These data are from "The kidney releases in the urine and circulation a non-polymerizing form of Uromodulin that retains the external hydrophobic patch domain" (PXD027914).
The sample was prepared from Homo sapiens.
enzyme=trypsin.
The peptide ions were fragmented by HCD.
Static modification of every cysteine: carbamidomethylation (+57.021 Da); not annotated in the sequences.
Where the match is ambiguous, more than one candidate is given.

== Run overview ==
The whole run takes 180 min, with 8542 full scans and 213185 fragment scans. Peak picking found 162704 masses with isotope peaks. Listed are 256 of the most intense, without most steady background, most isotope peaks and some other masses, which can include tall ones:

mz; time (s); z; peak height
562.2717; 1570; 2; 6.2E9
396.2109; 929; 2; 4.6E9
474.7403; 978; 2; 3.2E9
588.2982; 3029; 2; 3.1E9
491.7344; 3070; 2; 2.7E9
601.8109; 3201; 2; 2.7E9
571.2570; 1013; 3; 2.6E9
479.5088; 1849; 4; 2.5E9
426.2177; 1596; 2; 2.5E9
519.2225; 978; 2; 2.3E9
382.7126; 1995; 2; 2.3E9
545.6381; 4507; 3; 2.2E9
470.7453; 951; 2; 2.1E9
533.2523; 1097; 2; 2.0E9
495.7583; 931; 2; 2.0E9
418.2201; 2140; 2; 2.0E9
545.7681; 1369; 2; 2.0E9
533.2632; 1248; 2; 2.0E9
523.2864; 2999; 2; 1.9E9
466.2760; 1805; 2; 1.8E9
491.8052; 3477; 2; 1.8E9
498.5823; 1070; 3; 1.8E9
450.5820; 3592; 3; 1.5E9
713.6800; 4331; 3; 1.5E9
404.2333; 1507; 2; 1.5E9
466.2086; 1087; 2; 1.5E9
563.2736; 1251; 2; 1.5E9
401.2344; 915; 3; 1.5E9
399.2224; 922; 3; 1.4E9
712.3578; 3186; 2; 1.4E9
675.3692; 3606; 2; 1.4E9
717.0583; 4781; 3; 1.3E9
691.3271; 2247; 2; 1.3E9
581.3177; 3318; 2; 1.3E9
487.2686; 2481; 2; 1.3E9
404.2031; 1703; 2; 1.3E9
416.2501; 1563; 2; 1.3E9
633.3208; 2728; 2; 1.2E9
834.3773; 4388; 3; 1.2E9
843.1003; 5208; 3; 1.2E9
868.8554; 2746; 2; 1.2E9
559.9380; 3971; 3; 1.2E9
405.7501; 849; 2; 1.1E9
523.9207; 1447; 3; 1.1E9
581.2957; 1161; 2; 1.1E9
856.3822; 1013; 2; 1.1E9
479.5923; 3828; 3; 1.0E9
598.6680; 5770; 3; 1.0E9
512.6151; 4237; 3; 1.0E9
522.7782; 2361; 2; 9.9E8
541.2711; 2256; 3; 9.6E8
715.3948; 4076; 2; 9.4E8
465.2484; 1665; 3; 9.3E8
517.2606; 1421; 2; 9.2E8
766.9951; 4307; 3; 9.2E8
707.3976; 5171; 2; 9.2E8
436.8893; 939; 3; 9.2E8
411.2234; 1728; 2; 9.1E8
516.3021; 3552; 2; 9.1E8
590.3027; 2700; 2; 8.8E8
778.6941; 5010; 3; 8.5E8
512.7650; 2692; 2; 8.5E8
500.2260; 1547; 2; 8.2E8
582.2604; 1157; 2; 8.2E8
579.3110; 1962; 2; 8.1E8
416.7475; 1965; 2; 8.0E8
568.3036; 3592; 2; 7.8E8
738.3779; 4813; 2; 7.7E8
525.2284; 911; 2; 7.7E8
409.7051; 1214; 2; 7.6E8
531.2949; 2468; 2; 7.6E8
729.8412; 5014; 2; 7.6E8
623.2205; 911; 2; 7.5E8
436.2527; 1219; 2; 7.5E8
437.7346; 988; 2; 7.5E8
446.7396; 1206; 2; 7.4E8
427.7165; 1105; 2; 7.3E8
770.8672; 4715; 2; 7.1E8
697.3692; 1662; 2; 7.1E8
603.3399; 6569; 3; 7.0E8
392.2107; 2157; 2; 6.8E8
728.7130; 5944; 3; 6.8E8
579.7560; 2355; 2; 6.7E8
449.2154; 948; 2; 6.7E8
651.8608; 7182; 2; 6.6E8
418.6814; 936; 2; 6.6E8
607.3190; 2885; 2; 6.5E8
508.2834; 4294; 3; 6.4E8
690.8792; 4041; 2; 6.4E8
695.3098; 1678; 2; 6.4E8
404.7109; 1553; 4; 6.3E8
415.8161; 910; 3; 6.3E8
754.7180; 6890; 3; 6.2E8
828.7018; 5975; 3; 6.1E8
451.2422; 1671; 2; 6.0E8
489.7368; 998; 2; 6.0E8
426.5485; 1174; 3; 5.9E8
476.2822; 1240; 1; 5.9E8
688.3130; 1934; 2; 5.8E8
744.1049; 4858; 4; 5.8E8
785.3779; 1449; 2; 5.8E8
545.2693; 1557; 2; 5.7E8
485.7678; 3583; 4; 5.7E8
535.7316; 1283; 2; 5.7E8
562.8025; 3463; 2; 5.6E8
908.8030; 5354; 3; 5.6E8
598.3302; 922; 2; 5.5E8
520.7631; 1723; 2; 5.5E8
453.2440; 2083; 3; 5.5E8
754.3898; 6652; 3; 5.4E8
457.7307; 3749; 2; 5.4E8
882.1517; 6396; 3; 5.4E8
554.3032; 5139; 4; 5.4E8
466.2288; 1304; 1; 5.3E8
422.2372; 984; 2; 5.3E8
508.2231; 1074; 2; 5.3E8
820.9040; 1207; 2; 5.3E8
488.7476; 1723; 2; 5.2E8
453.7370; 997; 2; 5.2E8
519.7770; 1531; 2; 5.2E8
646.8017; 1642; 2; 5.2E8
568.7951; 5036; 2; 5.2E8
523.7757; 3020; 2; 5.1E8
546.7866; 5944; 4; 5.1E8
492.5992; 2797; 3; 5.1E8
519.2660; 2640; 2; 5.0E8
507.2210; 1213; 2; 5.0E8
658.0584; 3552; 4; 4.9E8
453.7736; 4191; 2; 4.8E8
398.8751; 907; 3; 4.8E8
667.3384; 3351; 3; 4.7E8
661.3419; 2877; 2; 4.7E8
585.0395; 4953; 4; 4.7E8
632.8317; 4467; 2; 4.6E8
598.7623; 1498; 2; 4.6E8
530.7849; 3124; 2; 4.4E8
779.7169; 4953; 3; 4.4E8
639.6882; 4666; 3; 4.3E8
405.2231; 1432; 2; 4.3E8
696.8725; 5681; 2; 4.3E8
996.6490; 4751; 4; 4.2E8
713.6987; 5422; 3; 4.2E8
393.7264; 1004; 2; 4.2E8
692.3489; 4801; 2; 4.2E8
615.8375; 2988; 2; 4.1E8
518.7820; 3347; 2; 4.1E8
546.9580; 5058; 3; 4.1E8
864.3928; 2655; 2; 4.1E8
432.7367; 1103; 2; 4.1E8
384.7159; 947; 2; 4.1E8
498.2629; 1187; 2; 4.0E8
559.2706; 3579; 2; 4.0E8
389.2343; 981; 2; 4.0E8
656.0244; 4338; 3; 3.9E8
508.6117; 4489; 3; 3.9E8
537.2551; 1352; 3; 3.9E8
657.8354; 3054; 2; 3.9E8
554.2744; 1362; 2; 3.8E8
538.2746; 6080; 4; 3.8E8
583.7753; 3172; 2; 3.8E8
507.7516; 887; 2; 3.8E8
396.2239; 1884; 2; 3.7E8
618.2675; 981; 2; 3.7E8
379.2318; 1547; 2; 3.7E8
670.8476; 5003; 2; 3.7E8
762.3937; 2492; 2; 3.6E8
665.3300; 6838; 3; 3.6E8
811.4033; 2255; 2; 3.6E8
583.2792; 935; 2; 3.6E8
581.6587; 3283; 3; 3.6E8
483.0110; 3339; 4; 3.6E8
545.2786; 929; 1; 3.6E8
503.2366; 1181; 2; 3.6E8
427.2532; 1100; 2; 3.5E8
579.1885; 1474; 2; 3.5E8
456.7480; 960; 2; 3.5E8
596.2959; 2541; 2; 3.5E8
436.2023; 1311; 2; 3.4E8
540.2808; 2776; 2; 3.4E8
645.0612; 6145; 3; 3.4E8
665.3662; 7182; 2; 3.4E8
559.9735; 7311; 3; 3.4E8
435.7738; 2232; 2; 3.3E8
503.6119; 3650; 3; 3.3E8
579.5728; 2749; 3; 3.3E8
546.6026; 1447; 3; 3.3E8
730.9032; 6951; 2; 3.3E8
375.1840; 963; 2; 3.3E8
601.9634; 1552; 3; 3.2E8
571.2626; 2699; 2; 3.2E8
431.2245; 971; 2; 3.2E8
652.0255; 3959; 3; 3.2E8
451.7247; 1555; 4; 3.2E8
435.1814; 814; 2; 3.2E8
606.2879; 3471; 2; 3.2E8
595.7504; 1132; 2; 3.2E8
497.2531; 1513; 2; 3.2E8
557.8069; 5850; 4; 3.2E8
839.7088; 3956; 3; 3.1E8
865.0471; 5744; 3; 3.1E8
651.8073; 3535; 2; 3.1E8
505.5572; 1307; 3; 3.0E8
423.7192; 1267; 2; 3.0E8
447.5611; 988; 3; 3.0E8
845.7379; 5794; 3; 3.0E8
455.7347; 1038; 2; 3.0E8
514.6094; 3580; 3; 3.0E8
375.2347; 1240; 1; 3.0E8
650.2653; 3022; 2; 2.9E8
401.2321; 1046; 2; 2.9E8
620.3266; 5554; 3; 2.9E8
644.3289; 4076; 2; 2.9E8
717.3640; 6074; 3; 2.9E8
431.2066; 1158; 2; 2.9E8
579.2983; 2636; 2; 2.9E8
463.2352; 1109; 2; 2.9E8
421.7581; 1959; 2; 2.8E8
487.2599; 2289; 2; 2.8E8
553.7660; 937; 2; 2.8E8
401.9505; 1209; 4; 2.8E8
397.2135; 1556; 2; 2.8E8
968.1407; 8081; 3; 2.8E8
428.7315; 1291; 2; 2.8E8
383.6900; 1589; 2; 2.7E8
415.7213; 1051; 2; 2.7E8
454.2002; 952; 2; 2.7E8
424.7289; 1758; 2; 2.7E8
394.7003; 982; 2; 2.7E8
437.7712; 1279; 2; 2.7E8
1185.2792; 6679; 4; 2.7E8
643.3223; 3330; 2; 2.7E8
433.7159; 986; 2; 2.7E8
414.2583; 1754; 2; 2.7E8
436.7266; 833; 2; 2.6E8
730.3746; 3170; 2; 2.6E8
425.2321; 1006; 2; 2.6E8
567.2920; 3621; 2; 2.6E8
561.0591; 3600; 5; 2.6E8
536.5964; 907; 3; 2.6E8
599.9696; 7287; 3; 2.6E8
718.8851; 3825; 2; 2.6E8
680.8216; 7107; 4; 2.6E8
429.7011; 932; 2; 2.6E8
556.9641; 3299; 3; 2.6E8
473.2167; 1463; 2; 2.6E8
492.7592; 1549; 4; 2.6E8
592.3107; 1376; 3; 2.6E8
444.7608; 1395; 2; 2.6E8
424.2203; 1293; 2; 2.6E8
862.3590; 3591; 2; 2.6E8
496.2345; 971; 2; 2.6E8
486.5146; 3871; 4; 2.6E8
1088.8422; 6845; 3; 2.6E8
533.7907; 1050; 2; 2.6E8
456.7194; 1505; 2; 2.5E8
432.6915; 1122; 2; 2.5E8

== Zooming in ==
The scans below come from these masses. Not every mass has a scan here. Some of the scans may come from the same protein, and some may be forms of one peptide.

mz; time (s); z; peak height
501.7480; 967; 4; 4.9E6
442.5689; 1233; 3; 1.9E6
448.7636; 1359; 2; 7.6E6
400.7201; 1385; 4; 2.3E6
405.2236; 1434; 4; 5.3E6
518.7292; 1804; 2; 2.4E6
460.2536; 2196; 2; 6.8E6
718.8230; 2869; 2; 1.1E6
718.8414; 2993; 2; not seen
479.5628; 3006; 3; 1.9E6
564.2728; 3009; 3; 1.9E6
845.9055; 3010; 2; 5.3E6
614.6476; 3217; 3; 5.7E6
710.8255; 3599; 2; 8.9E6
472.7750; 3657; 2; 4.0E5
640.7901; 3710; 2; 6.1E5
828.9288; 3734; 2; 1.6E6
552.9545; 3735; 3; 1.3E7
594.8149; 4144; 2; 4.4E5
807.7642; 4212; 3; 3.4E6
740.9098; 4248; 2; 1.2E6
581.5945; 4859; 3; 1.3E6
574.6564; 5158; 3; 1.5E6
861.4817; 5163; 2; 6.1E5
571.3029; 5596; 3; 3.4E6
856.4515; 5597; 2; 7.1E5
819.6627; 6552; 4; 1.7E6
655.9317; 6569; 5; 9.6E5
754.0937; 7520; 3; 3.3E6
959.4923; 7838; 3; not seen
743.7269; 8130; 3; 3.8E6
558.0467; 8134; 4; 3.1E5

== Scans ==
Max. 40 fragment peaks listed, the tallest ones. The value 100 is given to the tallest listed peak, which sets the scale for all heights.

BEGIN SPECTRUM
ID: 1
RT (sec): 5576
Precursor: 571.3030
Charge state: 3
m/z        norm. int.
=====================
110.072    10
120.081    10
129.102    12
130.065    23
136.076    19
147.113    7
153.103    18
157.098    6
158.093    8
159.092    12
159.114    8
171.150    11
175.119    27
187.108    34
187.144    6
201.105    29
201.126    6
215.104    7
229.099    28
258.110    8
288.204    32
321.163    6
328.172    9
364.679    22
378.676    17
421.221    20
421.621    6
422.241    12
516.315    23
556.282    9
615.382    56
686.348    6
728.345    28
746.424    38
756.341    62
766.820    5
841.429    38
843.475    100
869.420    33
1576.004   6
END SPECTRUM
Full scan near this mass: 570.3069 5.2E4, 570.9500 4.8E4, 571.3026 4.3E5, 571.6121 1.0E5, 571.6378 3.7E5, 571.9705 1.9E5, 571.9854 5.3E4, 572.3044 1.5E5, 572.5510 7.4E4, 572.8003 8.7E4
Suggested sequence: SPNRDWIPMVVELR [high, 99%]
Assignments:
175.119: y1
288.204: y2
516.315: y4
615.382: y5
746.424: y6
843.475: y7
422.241: y7^2
756.341: b6
378.676: b6^2
869.420: b7
158.093: y1-NH3
157.098: a2
728.345: a6
841.429: a7
201.105: internal-PM-CO
229.099: internal-PM
328.172: internal-PMV
556.282: internal-PMVVE
159.092: imm W

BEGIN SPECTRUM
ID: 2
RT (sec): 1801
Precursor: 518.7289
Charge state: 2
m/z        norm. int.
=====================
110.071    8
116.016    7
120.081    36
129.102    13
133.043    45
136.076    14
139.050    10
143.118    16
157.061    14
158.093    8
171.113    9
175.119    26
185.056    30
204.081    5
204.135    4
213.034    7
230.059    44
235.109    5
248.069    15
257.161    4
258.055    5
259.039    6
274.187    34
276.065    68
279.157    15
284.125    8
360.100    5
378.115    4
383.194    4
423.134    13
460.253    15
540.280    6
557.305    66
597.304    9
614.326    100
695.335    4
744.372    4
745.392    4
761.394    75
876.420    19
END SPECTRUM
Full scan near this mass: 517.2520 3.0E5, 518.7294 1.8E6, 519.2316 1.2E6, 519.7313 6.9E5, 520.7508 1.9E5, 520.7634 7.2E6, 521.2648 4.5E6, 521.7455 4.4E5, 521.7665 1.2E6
Suggested sequence: CDFGPGEVR [high, 99%]
Assignments:
175.119: y1
274.187: y2
460.253: y4
557.305: y5
279.157: y5^2
614.326: y6
761.394: y7
876.420: y8
276.065: b2
423.134: b3
158.093: y1-NH3
257.161: y2-NH3
540.280: y5-NH3
597.304: y6-NH3
744.372: y7-NH3
258.055: b2-H2O
133.043: a1
248.069: a2
284.125: internal-PGE
383.194: internal-PGEV
120.081: imm F

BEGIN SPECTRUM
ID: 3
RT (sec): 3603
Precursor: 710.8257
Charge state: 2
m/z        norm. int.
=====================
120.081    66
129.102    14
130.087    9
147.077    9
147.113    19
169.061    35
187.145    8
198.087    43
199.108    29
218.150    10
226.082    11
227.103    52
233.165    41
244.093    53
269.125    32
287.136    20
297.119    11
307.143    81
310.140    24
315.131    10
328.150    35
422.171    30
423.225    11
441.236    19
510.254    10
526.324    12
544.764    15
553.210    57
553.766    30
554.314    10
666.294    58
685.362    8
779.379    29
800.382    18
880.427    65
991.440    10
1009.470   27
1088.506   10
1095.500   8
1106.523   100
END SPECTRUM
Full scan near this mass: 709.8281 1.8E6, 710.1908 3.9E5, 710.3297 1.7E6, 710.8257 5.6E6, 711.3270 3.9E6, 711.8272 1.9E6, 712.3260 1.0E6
Suggested sequence: EGGAPETLLMDCK [high, 99%]
Assignments:
147.113: y1
307.143: y2
422.171: y3
553.210: y4
666.294: y5
779.379: y6
880.427: y7
1009.470: y8
1106.523: y9
553.766: y9^2
244.093: b3
315.131: b4
129.102: y1-H2O
130.087: y1-NH3
1088.506: y9-H2O
544.764: y9-H2O^2
169.061: b2-H2O
226.082: b3-H2O
297.119: b4-H2O
287.136: a4
199.108: internal-PE-CO
227.103: internal-PE
310.140: internal-PET-H2O
328.150: internal-PET
441.236: internal-PETL
685.362: internal-PETLLM

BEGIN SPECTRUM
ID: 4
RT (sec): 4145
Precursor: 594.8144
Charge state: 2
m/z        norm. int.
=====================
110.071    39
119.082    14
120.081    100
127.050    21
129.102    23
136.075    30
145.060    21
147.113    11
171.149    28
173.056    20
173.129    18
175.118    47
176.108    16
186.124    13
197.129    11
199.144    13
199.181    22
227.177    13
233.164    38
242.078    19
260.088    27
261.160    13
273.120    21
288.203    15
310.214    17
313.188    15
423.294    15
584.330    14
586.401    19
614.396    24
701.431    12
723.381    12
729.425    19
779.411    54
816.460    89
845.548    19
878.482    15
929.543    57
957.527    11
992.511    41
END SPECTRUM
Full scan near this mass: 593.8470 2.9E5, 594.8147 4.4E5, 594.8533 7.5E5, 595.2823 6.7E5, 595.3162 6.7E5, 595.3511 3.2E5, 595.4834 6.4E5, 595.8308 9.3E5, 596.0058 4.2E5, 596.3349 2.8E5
Suggested sequence: DGSLSDNLVLR [high, 99%]
Assignments:
175.118: y1
288.203: y2
614.396: y5
729.425: y6
816.460: y7
929.543: y8
173.056: b2
260.088: b3
242.078: b3-H2O
145.060: a2

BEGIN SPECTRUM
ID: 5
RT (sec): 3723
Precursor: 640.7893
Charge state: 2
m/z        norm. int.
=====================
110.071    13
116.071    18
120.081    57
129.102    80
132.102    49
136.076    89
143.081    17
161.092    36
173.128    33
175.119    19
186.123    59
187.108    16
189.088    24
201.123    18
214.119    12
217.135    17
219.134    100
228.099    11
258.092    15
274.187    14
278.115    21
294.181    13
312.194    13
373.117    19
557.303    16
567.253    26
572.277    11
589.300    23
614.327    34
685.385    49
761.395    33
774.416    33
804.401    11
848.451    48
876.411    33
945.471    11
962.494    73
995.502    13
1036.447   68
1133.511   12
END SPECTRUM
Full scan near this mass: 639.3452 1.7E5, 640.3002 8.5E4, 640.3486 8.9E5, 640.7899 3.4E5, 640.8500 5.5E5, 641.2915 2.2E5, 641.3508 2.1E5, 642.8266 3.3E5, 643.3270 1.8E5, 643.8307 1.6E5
Relative to scan 2, the neutral mass is about 244.12 Da heavier. Recurring here: that scan's y1, y2, y5, y6, y7 and y8.
Suggested sequence: FPCDFGPGEVR [high, 99%]
Assignments:
175.119: y1
274.187: y2
557.303: y5
614.327: y6
761.395: y7
876.411: y8
1036.447: y9
1133.511: y10
567.253: y10^2
217.135: a2
373.117: internal-PCD
120.081: imm F

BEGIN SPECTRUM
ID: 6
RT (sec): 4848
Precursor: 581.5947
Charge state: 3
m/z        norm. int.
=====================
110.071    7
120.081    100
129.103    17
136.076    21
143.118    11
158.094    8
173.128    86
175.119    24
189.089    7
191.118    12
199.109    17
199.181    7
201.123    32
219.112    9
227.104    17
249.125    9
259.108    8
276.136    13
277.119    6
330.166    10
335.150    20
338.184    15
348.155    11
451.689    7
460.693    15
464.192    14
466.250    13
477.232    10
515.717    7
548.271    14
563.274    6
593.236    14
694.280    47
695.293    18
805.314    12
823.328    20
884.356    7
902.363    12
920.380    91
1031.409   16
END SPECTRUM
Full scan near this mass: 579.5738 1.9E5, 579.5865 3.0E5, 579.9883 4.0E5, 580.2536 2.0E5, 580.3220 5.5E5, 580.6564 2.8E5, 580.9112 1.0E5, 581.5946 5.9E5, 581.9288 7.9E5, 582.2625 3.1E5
Suggested sequence: SLEFAFQPETEECR [high, 99%]
Assignments:
175.119: y1
335.150: y2
464.192: y3
593.236: y4
694.280: y5
823.328: y6
920.380: y7
460.693: y7^2
201.123: b2
330.166: b3
477.232: b4
548.271: b5
158.094: y1-NH3
805.314: y6-H2O
902.363: y7-H2O
451.689: y7-H2O^2
1031.409: y8-NH3
515.717: y8-H2O^2
173.128: a2
191.118: internal-FA-CO
199.109: internal-PE-CO
219.112: internal-FA
227.104: internal-PE
249.125: internal-EF-CO
259.108: internal-EF-H2O
276.136: internal-FQ
277.119: internal-EF
348.155: internal-EFA
120.081: imm F

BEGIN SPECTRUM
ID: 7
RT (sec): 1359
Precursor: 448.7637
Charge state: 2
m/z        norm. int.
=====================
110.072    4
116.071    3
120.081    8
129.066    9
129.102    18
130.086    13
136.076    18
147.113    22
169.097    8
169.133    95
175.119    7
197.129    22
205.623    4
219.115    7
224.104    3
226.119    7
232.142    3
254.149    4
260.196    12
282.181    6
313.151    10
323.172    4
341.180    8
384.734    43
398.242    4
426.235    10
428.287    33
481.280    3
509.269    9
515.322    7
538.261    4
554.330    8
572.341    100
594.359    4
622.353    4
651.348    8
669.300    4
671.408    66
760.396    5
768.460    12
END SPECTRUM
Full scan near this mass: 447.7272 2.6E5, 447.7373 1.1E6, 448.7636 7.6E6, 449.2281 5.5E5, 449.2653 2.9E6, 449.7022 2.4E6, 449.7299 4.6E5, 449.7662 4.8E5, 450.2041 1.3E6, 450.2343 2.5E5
Suggested sequence: GAPVGSPALK [high, 99%]
Assignments:
147.113: y1
260.196: y2
428.287: y4
515.322: y5
572.341: y6
671.408: y7
768.460: y8
384.734: y8^2
129.066: b2
226.119: b3
129.102: y1-H2O
130.086: y1-NH3
554.330: y6-H2O
169.097: internal-AP
169.133: internal-PV-CO
197.129: internal-PV
254.149: internal-PVG
282.181: internal-PAL
313.151: internal-GSPA
341.180: internal-PVGS
509.269: internal-PVGSPA

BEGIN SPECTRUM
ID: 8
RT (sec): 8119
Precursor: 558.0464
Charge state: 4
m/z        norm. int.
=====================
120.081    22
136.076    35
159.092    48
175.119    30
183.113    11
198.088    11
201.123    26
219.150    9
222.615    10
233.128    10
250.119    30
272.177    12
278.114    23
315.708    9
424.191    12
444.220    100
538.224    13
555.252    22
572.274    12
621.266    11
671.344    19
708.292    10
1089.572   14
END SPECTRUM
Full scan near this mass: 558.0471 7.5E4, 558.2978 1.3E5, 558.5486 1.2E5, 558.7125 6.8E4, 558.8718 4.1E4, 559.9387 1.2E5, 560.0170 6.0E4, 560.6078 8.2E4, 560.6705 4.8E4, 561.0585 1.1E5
Suggested sequence: EVWLDPLHDLVLQVQPGDR [low, 60%]; or something else [low, 40%]
Assignments:
175.119: y1
444.220: y4
222.615: y4^2
572.274: y5
671.344: y6
555.252: y5-NH3
201.123: a2
159.092: imm W

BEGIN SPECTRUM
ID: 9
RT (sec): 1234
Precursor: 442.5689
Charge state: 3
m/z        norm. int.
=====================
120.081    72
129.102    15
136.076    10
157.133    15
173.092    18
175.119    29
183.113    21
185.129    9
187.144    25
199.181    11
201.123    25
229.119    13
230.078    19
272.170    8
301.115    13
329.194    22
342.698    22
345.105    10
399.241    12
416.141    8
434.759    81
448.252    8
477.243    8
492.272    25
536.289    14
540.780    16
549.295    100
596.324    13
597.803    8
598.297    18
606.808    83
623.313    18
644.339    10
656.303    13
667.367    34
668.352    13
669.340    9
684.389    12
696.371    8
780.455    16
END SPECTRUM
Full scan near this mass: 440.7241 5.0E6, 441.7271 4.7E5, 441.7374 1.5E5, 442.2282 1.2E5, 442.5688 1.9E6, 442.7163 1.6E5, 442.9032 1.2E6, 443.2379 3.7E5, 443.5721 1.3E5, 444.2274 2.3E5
Suggested sequence: LDNDALAQRPGR [high, 99%]
Assignments:
175.119: y1
329.194: y3
684.389: y6
342.698: y6^2
399.241: y7^2
434.759: y8^2
492.272: y9^2
549.295: y10^2
606.808: y11^2
229.119: b2
596.324: y5-NH3
667.367: y6-NH3
780.455: y7-NH3
540.780: y10-NH3^2
597.803: y11-H2O^2
598.297: y11-NH3^2
201.123: a2
157.133: internal-AL-CO
185.129: internal-AL
230.078: internal-DN
301.115: internal-NDA
345.105: internal-DND
416.141: internal-DNDA

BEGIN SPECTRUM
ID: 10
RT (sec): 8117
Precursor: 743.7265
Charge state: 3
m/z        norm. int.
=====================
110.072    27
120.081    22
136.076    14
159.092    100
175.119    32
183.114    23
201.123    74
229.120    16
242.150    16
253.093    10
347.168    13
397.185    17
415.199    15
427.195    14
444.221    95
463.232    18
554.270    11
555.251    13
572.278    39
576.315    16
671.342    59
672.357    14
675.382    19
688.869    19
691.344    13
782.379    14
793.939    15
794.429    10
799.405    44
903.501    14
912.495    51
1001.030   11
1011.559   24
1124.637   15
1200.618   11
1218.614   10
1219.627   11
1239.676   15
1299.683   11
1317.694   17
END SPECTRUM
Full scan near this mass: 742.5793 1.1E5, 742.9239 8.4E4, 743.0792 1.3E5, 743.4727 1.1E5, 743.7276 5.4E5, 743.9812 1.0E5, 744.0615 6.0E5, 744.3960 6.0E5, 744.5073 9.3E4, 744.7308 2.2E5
Suggested sequence: EVWLDPLHDLVLQVQPGDR [high, 99%]
Assignments:
175.119: y1
347.168: y3
444.221: y4
572.278: y5
671.342: y6
799.405: y7
912.495: y8
1011.559: y9
1124.637: y10
1239.676: y11
688.869: y12^2
793.939: y14^2
1001.030: y17^2
229.120: b2
415.199: b3
1218.614: b10
1317.694: b11
427.195: y4-NH3
554.270: y5-H2O
555.251: y5-NH3
782.379: y7-NH3
397.185: b3-H2O
1200.618: b10-H2O
1299.683: b11-H2O
201.123: a2
242.150: internal-LQ
253.093: internal-HD
463.232: internal-DPLH
576.315: internal-PLHDL
675.382: internal-PLHDLV
110.072: imm H
159.092: imm W
1219.627: b10 iso1

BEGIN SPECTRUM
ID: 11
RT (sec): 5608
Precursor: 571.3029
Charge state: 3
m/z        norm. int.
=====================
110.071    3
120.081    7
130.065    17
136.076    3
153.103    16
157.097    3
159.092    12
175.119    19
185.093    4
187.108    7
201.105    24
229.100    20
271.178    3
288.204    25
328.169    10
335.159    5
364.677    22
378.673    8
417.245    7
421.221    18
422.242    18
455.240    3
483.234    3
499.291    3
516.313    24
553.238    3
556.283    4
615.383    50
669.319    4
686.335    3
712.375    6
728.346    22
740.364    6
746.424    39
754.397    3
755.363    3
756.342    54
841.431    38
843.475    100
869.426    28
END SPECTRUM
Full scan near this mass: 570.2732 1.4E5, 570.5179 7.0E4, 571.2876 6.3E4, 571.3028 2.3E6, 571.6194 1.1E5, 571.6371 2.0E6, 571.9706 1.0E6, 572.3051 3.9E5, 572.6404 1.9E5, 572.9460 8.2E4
The same precursor as scan 1. The peaks in common include scan 1's b7, y1, y2, y4, y5, y6, y7 and y7^2.
Suggested sequence: SPNRDWIPMVVELR [high, 99%]
Assignments:
175.119: y1
288.204: y2
417.245: y3
516.313: y4
615.383: y5
746.424: y6
843.475: y7
422.242: y7^2
185.093: b2
455.240: b4
756.342: b6
378.673: b6^2
869.426: b7
271.178: y2-NH3
499.291: y4-NH3
553.238: b5-NH3
157.097: a2
728.346: a6
841.431: a7
201.105: internal-PM-CO
229.100: internal-PM
328.169: internal-PMV
483.234: internal-PNRD
556.283: internal-PMVVE
159.092: imm W

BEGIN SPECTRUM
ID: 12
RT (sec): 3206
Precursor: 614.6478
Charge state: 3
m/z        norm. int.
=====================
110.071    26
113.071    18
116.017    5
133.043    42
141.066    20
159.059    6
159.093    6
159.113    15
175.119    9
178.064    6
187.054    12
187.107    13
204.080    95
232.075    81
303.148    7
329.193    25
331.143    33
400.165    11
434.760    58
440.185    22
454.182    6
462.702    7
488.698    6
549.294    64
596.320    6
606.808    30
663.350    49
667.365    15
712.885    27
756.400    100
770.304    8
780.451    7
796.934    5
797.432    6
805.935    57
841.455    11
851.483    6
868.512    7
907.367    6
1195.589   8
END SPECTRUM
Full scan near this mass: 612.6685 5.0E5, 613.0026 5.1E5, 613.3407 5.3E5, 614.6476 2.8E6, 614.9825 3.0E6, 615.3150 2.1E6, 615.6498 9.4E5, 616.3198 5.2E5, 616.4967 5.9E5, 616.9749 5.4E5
Relative to scan 9, the neutral mass is about 516.24 Da heavier. Shared peaks include scan 9's y1, y3, y8^2, y10^2 and y11^2.
Suggested sequence: CAVSVLDNDALAQRPGR [high, 99%]
Assignments:
175.119: y1
329.193: y3
868.512: y8
434.760: y8^2
549.294: y10^2
606.808: y11^2
663.350: y12^2
712.885: y13^2
756.400: y14^2
805.935: y15^2
841.455: y16^2
232.075: b2
331.143: b3
667.365: y6-NH3
780.451: y7-NH3
851.483: y8-NH3
1195.589: y11-NH3
796.934: y15-H2O^2
400.165: b4-H2O
133.043: a1
204.080: a2
303.148: a3
159.113: internal-VS-CO
187.107: internal-VS
797.432: y15-H2O^2 iso1

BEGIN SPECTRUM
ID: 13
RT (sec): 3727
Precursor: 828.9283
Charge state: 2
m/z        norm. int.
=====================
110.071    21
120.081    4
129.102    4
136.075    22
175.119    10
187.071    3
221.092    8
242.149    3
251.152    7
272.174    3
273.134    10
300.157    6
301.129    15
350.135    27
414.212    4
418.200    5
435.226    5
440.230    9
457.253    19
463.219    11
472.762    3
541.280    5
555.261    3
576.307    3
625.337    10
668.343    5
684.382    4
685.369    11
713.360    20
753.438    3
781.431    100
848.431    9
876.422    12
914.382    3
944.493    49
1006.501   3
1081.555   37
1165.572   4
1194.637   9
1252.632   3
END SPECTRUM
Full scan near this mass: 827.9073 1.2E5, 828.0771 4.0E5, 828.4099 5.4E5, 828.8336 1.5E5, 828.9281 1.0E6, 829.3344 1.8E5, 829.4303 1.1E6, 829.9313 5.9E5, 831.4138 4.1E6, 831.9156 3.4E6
Suggested sequence: YGELLHYPQVPGGAR [high, 99%]
Assignments:
175.119: y1
457.253: y5
684.382: y7
781.431: y8
944.493: y9
1081.555: y10
541.280: y10^2
1194.637: y11
221.092: b2
350.135: b3
463.219: b4
576.307: b5
713.360: b6
876.422: b7
440.230: y5-NH3
435.226: a4
685.369: a6
848.431: a7
187.071: internal-GE
251.152: internal-LH
273.134: internal-HY-CO
300.157: internal-GEL
301.129: internal-HY
414.212: internal-LHY
110.071: imm H
136.075: imm Y

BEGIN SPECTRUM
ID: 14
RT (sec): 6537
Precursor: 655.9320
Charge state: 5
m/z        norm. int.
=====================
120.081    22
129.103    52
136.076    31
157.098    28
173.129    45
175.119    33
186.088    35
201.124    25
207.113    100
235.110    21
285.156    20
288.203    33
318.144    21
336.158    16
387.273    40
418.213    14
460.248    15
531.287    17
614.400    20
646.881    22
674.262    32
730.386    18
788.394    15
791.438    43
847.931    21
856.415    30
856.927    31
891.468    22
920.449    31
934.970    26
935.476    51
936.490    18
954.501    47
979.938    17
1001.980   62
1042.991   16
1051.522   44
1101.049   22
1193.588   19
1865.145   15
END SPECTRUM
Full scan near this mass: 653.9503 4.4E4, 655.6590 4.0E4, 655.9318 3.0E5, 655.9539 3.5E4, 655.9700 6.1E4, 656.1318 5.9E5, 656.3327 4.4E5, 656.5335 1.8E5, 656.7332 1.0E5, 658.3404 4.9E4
Relative to scan 4, the neutral mass is about 2087.01 Da heavier. Shared peaks include that scan's y1, y2 and y5.
Suggested sequence: SFTVAELAAGQVVYQHDDRDGSLSDNLVLR [fairly high, 90%]
Assignments:
175.119: y1
288.203: y2
387.273: y3
614.400: y5
730.386: y13^2
856.415: y15^2
920.449: y16^2
1001.980: y17^2
1051.522: y18^2
1101.049: y19^2
1193.588: y21^2
235.110: b2
336.158: b3
1042.991: y18-NH3^2
318.144: b3-H2O
207.113: a2
173.129: internal-TV-CO
186.088: internal-GQ
201.124: internal-TV
285.156: internal-GQV
120.081: imm F
136.076: imm Y

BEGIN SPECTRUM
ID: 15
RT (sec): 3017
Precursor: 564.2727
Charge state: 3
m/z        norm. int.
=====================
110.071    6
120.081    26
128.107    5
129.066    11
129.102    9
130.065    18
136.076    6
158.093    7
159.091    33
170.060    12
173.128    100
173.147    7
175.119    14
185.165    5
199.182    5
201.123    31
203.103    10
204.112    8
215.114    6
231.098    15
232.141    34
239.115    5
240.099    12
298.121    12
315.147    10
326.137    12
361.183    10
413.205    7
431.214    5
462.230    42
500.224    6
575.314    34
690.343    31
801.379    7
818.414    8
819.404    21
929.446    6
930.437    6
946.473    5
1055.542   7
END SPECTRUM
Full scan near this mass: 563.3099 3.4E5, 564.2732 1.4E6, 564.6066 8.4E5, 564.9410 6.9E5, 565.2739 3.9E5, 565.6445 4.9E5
Suggested sequence: TVTEWQQQDITEGR [high, 99%]
Assignments:
175.119: y1
232.141: y2
361.183: y3
462.230: y4
575.314: y5
690.343: y6
201.123: b2
431.214: b4
158.093: y1-NH3
215.114: y2-NH3
801.379: y7-NH3
413.205: b4-H2O
173.128: a2
203.103: internal-TE-CO
231.098: internal-TE
315.147: internal-WQ
159.091: imm W

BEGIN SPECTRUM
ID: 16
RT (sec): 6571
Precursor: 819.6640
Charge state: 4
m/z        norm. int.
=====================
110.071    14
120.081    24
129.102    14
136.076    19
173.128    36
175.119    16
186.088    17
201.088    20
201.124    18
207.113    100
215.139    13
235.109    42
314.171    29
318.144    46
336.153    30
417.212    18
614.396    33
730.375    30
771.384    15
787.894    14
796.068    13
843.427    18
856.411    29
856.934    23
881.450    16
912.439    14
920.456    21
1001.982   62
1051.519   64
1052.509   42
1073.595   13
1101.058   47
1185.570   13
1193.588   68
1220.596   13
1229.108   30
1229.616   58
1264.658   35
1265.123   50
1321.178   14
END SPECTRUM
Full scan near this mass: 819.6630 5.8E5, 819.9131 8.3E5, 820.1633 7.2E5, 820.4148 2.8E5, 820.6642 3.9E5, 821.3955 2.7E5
The same neutral mass as scan 14, at another charge. The peaks in common include that scan's y5, y13^2, y15^2, y16^2, y17^2, y18^2, y19^2 and y21^2.
Suggested sequence: SFTVAELAAGQVVYQHDDRDGSLSDNLVLR [high, 99%]
Assignments:
175.119: y1
614.396: y5
1073.595: y10
730.375: y13^2
787.894: y14^2
856.411: y15^2
920.456: y16^2
1001.982: y17^2
1051.519: y18^2
1101.058: y19^2
1193.588: y21^2
796.068: y21^3
1229.108: y22^2
843.427: y23^3
1321.178: y24^2
235.109: b2
336.153: b3
1220.596: y22-NH3^2
318.144: b3-H2O
417.212: b4-H2O
1265.123: b24-H2O^2
207.113: a2
173.128: internal-TV-CO
186.088: internal-GQ
201.088: internal-AE
201.124: internal-TV
314.171: internal-AEL
110.071: imm H
120.081: imm F
136.076: imm Y
1229.616: y22^2 iso1

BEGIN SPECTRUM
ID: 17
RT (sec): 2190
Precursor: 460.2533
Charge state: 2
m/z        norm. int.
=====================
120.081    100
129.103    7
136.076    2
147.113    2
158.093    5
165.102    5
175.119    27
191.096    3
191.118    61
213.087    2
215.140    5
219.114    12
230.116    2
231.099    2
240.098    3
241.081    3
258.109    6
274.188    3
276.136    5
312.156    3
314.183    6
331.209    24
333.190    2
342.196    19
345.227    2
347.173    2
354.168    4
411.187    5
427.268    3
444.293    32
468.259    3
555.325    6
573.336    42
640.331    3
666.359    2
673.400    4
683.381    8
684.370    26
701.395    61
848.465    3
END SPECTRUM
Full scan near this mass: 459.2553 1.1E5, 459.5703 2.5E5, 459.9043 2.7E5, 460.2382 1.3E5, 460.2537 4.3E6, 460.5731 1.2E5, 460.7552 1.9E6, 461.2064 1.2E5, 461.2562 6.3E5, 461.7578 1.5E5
Suggested sequence: AFQELGVR [high, 99%]
Assignments:
175.119: y1
274.188: y2
331.209: y3
444.293: y4
573.336: y5
701.395: y6
848.465: y7
219.114: b2
347.173: b3
158.093: y1-NH3
314.183: y3-NH3
427.268: y4-NH3
555.325: y5-H2O
683.381: y6-H2O
684.370: y6-NH3
342.196: y6-H2O^2
191.118: a2
230.116: internal-QE-CO
240.098: internal-QE-H2O
258.109: internal-QE
276.136: internal-FQ
120.081: imm F

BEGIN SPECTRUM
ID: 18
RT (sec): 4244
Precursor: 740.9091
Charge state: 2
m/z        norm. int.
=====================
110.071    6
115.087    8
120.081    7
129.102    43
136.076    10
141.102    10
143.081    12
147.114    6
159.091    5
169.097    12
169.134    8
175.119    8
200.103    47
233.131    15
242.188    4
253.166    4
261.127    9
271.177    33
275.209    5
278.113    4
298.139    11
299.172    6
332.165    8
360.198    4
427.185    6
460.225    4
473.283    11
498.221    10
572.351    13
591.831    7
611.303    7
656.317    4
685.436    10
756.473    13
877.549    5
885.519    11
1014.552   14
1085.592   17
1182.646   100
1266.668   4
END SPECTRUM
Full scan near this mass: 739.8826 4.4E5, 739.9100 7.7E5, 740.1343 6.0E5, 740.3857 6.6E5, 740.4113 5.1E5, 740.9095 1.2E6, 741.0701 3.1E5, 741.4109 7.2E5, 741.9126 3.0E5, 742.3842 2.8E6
Suggested sequence: AAGVPAEEAIVLANR [high, 99%]
Assignments:
175.119: y1
360.198: y3
473.283: y4
572.351: y5
685.436: y6
756.473: y7
885.519: y8
1014.552: y9
1085.592: y10
1182.646: y11
591.831: y11^2
143.081: b2
200.103: b3
299.172: b4
115.087: a2
271.177: a4
141.102: internal-PA-CO
169.097: internal-PA
298.139: internal-PAE
427.185: internal-PAEE
498.221: internal-PAEEA
611.303: internal-PAEEAI

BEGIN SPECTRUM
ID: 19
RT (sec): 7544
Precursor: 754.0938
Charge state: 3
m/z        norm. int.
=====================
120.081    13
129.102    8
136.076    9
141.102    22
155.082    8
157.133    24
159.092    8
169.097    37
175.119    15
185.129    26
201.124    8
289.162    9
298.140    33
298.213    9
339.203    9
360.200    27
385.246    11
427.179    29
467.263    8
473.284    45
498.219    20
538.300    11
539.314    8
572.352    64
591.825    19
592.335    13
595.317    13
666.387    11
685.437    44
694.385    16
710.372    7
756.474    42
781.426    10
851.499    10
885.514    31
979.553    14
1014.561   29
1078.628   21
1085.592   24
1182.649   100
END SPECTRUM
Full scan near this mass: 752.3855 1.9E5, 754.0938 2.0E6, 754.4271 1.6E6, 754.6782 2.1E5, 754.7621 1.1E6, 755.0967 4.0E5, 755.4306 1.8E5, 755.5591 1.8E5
Compared with scan 18, the neutral mass is about 779.46 Da heavier. Shared peaks include scan 18's y5, y6, y7, y8, y9, y10, y11 and y11^2. Shifted by that mass: scan 18's b3 to 979.553 (b12 here), b4 to 1078.628 (b13 here).
Suggested sequence: ALLSPGLAGAAGVPAEEAIVLANR [high, 99%]
Assignments:
175.119: y1
289.162: y2
360.200: y3
473.284: y4
572.352: y5
685.437: y6
756.474: y7
885.514: y8
1014.561: y9
1085.592: y10
1182.649: y11
591.825: y11^2
185.129: b2
298.213: b3
385.246: b4
851.499: b10
979.553: b12
1078.628: b13
157.133: a2
141.102: internal-PA-CO
155.082: internal-PG
169.097: internal-PA
201.124: internal-LS
298.140: internal-PAE
339.203: internal-PGLA
467.263: internal-PGLAGA
498.219: internal-PAEEA

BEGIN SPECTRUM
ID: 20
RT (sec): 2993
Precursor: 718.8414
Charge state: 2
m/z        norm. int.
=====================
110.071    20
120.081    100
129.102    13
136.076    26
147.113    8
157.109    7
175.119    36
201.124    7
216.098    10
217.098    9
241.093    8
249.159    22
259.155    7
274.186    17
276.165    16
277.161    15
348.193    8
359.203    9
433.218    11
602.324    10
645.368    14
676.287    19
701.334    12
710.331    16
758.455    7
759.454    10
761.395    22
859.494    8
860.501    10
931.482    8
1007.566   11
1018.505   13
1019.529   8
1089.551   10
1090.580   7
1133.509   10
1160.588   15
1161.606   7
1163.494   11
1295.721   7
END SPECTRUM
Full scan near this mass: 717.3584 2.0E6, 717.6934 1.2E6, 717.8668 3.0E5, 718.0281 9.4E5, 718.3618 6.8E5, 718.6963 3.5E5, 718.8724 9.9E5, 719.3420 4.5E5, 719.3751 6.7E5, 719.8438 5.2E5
Compared with scan 5, this peptide measures about 156.10 Da heavier. Shared peaks include that scan's y1, y2, y7 and y10.
Suggested sequence: RFPCDFGPGEVR [fairly high, 90%]
Assignments:
175.119: y1
274.186: y2
761.395: y7
1133.509: y10
676.287: b5
1163.494: b10
157.109: y1-H2O
710.331: precursor-NH3^2
120.081: imm F

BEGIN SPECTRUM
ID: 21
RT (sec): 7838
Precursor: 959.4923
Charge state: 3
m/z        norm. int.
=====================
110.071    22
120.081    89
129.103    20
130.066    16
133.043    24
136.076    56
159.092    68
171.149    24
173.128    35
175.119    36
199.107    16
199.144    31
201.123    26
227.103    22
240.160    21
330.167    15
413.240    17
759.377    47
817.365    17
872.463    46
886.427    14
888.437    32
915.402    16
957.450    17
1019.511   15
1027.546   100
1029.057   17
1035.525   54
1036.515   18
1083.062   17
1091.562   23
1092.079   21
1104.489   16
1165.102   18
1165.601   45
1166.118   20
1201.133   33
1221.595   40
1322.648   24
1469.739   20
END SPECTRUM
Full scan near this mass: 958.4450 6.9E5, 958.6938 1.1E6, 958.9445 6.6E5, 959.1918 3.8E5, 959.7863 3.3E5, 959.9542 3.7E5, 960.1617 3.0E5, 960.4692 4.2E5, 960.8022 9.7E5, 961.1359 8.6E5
Compared with scan 6, this peptide measures about 1133.69 Da heavier. Shared peaks include that scan's b2, b3 and y1. Moved by the same mass, divided by the ion's charge: scan 6's y7^2 to 1027.546 (y19^2 here).
Suggested sequence: SLEFAFQPETEECRVGILSGLGALPR [low, 60%]; or something else [low, 40%]
Assignments:
175.119: y1
1027.546: y19^2
1091.562: y20^2
1165.102: y21^2
201.123: b2
330.167: b3
1083.062: y20-NH3^2
173.128: a2
120.081: imm F
133.043: imm C(cam)
1165.601: y21^2 iso1

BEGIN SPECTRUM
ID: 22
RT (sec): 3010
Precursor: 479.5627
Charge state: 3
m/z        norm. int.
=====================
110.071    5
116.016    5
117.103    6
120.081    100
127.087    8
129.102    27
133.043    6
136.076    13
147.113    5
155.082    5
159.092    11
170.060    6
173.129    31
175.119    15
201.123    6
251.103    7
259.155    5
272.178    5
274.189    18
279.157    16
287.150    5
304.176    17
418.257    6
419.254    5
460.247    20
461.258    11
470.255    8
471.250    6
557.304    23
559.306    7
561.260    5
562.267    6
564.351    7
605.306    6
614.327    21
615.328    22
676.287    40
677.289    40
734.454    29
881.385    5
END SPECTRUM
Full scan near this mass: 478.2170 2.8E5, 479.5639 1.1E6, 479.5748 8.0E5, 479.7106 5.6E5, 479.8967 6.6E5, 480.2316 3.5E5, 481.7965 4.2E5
Same neutral mass as scan 20, in a different charge state and at about the same time. Shared peaks include scan 20's b5, y1 and y2.
Suggested sequence: RFPCDFGPGEVR [high, 99%]
Assignments:
175.119: y1
274.189: y2
460.247: y4
557.304: y5
279.157: y5^2
614.327: y6
304.176: b2
561.260: b4
676.287: b5
287.150: b2-NH3
127.087: internal-GP-CO
155.082: internal-GP
120.081: imm F
133.043: imm C(cam)

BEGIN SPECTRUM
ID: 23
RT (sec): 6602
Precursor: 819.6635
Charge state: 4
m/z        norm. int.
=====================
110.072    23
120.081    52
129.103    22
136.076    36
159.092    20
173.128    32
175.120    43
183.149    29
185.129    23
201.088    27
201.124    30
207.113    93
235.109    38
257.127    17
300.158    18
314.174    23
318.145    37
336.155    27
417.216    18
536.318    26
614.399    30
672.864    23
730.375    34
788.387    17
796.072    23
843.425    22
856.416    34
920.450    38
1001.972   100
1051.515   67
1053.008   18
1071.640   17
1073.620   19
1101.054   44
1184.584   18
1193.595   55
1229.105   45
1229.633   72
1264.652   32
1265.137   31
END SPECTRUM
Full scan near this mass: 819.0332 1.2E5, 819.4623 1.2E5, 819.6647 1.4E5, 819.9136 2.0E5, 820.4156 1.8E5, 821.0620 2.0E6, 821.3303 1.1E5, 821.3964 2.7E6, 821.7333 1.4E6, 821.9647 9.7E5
Same neutral mass as scan 14, at another charge. The peaks in common include that scan's y5, y13^2, y15^2, y16^2, y17^2, y18^2, y19^2 and y21^2.
Suggested sequence: SFTVAELAAGQVVYQHDDRDGSLSDNLVLR [fairly high, 90%]
Assignments:
175.120: y1
614.399: y5
672.864: y12^2
730.375: y13^2
856.416: y15^2
920.450: y16^2
1001.972: y17^2
1051.515: y18^2
1101.054: y19^2
1193.595: y21^2
796.072: y21^3
1229.105: y22^2
1264.652: y23^2
843.425: y23^3
235.109: b2
336.155: b3
1184.584: y21-H2O^2
318.145: b3-H2O
417.216: b4-H2O
207.113: a2
173.128: internal-TV-CO
185.129: internal-LA
201.088: internal-AE
201.124: internal-TV
257.127: internal-AGQ
300.158: internal-VAE
314.174: internal-AEL
110.072: imm H
120.081: imm F
136.076: imm Y

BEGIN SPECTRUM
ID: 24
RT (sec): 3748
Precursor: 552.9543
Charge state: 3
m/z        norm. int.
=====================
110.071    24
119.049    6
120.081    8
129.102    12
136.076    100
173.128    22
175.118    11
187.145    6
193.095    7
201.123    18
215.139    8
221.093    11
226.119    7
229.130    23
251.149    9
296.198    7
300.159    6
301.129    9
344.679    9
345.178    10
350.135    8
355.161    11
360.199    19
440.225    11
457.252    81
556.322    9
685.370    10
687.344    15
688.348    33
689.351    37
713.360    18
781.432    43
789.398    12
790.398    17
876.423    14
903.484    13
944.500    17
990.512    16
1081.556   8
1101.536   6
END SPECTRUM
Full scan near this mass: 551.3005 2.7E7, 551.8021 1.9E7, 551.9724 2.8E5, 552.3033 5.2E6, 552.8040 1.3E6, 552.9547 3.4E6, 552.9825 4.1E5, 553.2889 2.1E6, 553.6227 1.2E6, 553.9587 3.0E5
Same neutral mass as scan 13, at another charge and at about the same time. Recurring here: that scan's b3, b6, b7, y1, y5, y8, y9 and y10.
Suggested sequence: YGELLHYPQVPGGAR [high, 99%]
Assignments:
175.118: y1
360.199: y4
457.252: y5
229.130: y5^2
556.322: y6
781.432: y8
944.500: y9
1081.556: y10
221.093: b2
350.135: b3
713.360: b6
876.423: b7
1101.536: b9
440.225: y5-NH3
193.095: a2
685.370: a6
226.119: internal-PQ
251.149: internal-LH
301.129: internal-HY
110.071: imm H
136.076: imm Y

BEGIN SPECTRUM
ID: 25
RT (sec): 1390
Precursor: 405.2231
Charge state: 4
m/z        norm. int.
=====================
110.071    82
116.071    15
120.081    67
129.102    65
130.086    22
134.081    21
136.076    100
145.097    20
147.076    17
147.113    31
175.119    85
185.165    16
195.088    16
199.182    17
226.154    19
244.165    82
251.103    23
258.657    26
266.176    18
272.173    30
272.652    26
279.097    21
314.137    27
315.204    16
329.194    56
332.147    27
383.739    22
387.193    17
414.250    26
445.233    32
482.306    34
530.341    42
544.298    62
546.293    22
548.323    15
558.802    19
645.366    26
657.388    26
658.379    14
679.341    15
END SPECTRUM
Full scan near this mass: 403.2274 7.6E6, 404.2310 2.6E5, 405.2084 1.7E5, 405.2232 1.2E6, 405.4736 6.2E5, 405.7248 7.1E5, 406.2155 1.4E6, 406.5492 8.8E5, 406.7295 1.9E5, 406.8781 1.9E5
Suggested sequence: HGHLVILGASSGSSAPK [high, 99%]
Assignments:
147.113: y1
244.165: y2
315.204: y3
546.293: y6
195.088: b2
332.147: b3
445.233: b4
544.298: b5
272.652: b5^2
657.388: b6
329.194: b6^2
414.250: b8^2
129.102: y1-H2O
130.086: y1-NH3
226.154: y2-H2O
387.193: y9-H2O^2
314.137: b3-H2O
110.071: imm H

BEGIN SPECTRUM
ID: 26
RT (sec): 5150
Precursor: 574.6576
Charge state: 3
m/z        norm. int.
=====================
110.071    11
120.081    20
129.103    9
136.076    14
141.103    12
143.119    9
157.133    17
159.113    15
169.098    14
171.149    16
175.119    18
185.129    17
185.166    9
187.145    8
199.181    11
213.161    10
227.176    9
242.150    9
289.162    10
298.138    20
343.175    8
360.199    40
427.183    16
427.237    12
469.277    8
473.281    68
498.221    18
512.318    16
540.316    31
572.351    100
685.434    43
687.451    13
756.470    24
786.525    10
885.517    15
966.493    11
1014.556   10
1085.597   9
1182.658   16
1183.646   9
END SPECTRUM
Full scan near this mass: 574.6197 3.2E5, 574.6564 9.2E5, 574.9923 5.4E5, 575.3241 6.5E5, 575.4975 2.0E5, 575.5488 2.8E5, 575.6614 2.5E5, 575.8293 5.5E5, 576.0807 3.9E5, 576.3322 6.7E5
Compared with scan 18, this peptide measures about 241.15 Da heavier. The peaks in common include scan 18's y4, y5, y6, y7, y8, y9, y10 and y11. Shifted by that mass: that scan's b4 to 540.316 (b7 here).
Suggested sequence: LAGAAGVPAEEAIVLANR [high, 99%]
Assignments:
175.119: y1
289.162: y2
360.199: y3
473.281: y4
572.351: y5
685.434: y6
756.470: y7
885.517: y8
1014.556: y9
1085.597: y10
1182.658: y11
185.129: b2
242.150: b3
540.316: b7
966.493: b11
343.175: y3-NH3
157.133: a2
512.318: a7
141.103: internal-PA-CO
169.098: internal-PA
185.166: internal-IV-CO
213.161: internal-IV
298.138: internal-PAE
427.183: internal-PAEE
498.221: internal-PAEEA

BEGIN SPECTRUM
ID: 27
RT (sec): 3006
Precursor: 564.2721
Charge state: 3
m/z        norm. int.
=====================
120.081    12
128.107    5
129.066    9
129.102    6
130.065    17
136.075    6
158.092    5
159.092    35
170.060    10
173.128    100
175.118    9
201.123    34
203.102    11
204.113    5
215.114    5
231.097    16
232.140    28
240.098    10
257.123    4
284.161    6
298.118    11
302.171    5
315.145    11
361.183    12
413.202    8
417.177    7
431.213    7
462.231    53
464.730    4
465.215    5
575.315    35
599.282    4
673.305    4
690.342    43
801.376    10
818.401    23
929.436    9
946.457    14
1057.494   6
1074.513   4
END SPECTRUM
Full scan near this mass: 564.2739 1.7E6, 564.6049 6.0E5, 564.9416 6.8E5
Same precursor as scan 15 and at about the same time. Shared peaks include that scan's b2, b4, y1, y2, y3, y4, y5 and y6.
Suggested sequence: TVTEWQQQDITEGR [high, 99%]
Assignments:
175.118: y1
232.140: y2
361.183: y3
462.231: y4
575.315: y5
690.342: y6
818.401: y7
946.457: y8
1074.513: y9
201.123: b2
302.171: b3
431.213: b4
158.092: y1-NH3
215.114: y2-NH3
801.376: y7-NH3
929.436: y8-NH3
464.730: y8-H2O^2
465.215: y8-NH3^2
1057.494: y9-NH3
284.161: b3-H2O
413.202: b4-H2O
599.282: b5-H2O
173.128: a2
203.102: internal-TE-CO
231.097: internal-TE
257.123: internal-QQ
315.145: internal-WQ
417.177: internal-TEW
159.092: imm W

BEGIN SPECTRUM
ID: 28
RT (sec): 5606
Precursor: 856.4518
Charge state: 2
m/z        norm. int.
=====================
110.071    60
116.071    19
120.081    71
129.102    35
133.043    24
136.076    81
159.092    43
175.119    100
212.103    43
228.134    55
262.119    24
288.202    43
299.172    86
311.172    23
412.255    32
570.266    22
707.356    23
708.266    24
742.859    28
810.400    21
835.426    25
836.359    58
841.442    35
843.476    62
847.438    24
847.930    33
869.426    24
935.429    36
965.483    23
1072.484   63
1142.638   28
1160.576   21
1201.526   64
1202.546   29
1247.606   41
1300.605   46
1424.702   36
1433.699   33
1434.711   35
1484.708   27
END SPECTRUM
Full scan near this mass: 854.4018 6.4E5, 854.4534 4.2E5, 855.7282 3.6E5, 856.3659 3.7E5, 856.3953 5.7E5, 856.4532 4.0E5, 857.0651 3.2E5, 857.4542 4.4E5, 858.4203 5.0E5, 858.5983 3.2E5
Same neutral mass as scan 1, at another charge and at about the same time. Shared peaks include scan 1's b7, y1, y2 and y7.
Suggested sequence: SPNRDWIPMVVELR [fairly high, 90%]
Assignments:
175.119: y1
288.202: y2
843.476: y7
1142.638: y9
570.266: b5
869.426: b7
1424.702: b12
847.438: precursor-H2O^2
847.930: precursor-NH3^2
159.092: imm W

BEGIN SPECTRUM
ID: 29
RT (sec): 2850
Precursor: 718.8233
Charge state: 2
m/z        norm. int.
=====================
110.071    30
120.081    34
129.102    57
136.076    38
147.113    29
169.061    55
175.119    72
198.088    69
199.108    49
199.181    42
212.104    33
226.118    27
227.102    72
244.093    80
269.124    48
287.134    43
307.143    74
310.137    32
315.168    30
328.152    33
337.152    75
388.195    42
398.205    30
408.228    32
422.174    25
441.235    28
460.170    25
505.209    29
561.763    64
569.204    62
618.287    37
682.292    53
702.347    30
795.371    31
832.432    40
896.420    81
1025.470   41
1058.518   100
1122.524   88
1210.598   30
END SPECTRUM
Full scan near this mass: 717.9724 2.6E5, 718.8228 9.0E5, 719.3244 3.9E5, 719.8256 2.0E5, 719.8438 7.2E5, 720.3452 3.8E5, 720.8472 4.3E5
Relative to scan 3, the neutral mass is about 16.00 Da heavier. Shared peaks include scan 3's b3, y1, y2 and y3. Moved by the same mass: scan 3's y4 to 569.204, y5 to 682.292, y6 to 795.371, y7 to 896.420, y8 to 1025.470.
Suggested sequence: EGGAPETLLM[+15.9949]DCK [high, 99%]
Assignments:
147.113: y1
307.143: y2
422.174: y3
569.204: y4
682.292: y5
795.371: y6
896.420: y7
1025.470: y8
1122.524: y9
561.763: y9^2
244.093: b3
129.102: y1-H2O
505.209: y4-CH4SO
1058.518: y9-CH4SO
169.061: b2-H2O
226.118: internal-GAP
328.152: internal-PET
441.235: internal-PETL

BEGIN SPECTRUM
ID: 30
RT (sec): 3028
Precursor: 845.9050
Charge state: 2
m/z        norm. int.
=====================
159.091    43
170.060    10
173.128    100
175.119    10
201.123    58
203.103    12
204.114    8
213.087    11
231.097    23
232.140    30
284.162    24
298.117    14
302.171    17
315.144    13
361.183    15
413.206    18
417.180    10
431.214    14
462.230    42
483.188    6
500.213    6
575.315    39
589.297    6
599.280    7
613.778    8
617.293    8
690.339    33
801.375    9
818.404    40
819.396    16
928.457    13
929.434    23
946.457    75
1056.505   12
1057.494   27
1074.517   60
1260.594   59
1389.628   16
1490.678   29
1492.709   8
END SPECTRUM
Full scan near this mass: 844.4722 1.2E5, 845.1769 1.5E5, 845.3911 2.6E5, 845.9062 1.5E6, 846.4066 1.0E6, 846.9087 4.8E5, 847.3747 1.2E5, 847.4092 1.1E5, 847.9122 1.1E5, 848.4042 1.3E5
Same neutral mass as scan 15, at another charge and at about the same time. Recurring here: scan 15's b2, b4, y1, y2, y3, y4, y5 and y6.
Suggested sequence: TVTEWQQQDITEGR [high, 99%]
Assignments:
175.119: y1
232.140: y2
361.183: y3
462.230: y4
575.315: y5
690.339: y6
818.404: y7
946.457: y8
1074.517: y9
1260.594: y10
1389.628: y11
1490.678: y12
201.123: b2
302.171: b3
431.214: b4
617.293: b5
801.375: y7-NH3
928.457: y8-H2O
929.434: y8-NH3
1056.505: y9-H2O
1057.494: y9-NH3
284.162: b3-H2O
413.206: b4-H2O
599.280: b5-H2O
173.128: a2
589.297: a5
203.103: internal-TE-CO
213.087: internal-TE-H2O
231.097: internal-TE
315.144: internal-WQ
500.213: internal-QQQD
159.091: imm W

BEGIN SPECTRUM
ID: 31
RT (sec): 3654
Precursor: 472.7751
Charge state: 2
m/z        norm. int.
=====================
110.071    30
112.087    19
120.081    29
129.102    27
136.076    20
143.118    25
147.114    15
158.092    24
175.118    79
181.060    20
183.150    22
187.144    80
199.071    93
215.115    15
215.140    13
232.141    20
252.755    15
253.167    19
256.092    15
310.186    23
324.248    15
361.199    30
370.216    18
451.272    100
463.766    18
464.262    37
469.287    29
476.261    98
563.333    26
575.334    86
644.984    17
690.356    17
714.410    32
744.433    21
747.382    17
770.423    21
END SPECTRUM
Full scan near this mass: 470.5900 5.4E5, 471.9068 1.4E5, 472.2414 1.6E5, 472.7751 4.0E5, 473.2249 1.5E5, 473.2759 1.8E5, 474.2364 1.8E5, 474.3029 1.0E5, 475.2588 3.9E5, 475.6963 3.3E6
Suggested sequence: [+43.0058]-GLRVPFGR [fairly high, 90%]
Assignments:
175.118: y1
232.141: y2
476.261: y4
575.334: y5
370.216: b3
469.287: b4
770.423: b7
158.092: y1-NH3
215.115: y2-NH3
361.199: y3-H2O
714.410: y6-NH3
451.272: b4-H2O
463.766: precursor-H2O^2
464.262: precursor-NH3^2
112.087: imm R-NH3
120.081: imm F

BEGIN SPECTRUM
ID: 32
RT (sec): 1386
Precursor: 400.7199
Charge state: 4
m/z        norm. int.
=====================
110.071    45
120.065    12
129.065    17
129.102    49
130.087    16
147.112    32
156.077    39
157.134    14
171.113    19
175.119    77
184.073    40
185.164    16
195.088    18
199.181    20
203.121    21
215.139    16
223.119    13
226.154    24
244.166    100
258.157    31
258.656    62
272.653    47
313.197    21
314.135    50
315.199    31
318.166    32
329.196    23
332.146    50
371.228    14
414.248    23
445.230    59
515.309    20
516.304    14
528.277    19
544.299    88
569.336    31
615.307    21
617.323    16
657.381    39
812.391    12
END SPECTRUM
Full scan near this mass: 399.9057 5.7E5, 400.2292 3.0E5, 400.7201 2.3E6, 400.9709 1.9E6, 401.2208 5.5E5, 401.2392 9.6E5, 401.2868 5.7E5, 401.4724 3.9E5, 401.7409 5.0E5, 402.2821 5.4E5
Suggested sequence: HGHLVILGASSGSS[-18.0106]APK [low, 40%]; or HGHLVILGASSGS[-18.0106]SAPK [low, 40%]; or HGHLVILGASS[-18.0106]GSSAPK [very low, 5%]; or something else [very low, 15%]
Positional isomers that this scan does not fully resolve.
Assignments, taking the likeliest candidate:
147.112: y1
244.166: y2
315.199: y3
528.277: y6
615.307: y7
195.088: b2
332.146: b3
445.230: b4
223.119: b4^2
544.299: b5
272.653: b5^2
657.381: b6
329.196: b6^2
414.248: b8^2
129.102: y1-H2O
130.087: y1-NH3
226.154: y2-H2O
812.391: y10-H2O
314.135: b3-H2O
516.304: a5
129.065: internal-GA
171.113: internal-LG
110.071: imm H

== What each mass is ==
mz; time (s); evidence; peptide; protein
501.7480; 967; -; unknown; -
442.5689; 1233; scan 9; LDNDALAQRPGR; FREM2
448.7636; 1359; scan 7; GAPVGSPALK; FREM2
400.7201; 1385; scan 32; HGHLVILGASSGSS[-18.0106]APK (site uncertain); FREM2
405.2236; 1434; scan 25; HGHLVILGASSGSSAPK; FREM2
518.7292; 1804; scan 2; CDFGPGEVR; FREM2
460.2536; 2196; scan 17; AFQELGVR; FREM2
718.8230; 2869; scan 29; EGGAPETLLM[+15.9949]DCK; FREM2
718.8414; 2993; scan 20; RFPCDFGPGEVR; FREM2
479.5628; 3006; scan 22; RFPCDFGPGEVR; FREM2
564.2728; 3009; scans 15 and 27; TVTEWQQQDITEGR; FREM2
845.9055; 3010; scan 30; TVTEWQQQDITEGR; FREM2
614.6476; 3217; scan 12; CAVSVLDNDALAQRPGR; FREM2
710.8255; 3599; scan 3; EGGAPETLLMDCK; FREM2
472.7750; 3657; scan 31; [+43.0058]-GLRVPFGR; FREM2
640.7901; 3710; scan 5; FPCDFGPGEVR; FREM2
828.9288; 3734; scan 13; YGELLHYPQVPGGAR; FREM2
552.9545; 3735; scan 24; YGELLHYPQVPGGAR; FREM2
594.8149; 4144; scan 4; DGSLSDNLVLR; FREM2
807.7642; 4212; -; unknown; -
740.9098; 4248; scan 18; AAGVPAEEAIVLANR; FREM2
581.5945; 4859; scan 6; SLEFAFQPETEECR; FREM2
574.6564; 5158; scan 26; LAGAAGVPAEEAIVLANR; FREM2
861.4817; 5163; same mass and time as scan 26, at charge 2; LAGAAGVPAEEAIVLANR; FREM2
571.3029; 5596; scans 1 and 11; SPNRDWIPMVVELR; FREM2
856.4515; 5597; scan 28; SPNRDWIPMVVELR; FREM2
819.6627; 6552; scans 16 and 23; SFTVAELAAGQVVYQHDDRDGSLSDNLVLR; FREM2
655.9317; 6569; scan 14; SFTVAELAAGQVVYQHDDRDGSLSDNLVLR; FREM2
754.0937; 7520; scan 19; ALLSPGLAGAAGVPAEEAIVLANR; FREM2
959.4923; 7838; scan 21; SLEFAFQPETEECRVGILSGLGALPR (uncertain); FREM2, if the peptide is right
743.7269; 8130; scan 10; EVWLDPLHDLVLQVQPGDR; FREM2
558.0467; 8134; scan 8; EVWLDPLHDLVLQVQPGDR (uncertain); FREM2, if the peptide is right

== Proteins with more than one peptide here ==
- Scans 1, 2, 3, 4, 5, 6, 7, 9, 10, 11, 12, 13, 14, 15, 16, 17, 18, 19, 20, 22, 23, 24, 25, 26, 27, 28, 29, 30, 31 and 32: 20 peptides of FRAS1-related extracellular matrix protein 2 (FREM2, Q5SZK8). These scans cover residues 54-121, 126-137, 204-217, 230-265, 274-287, 290-299, 489-535 and 639-652 of its 3169 residues. Scans 8 and 21 may belong here too.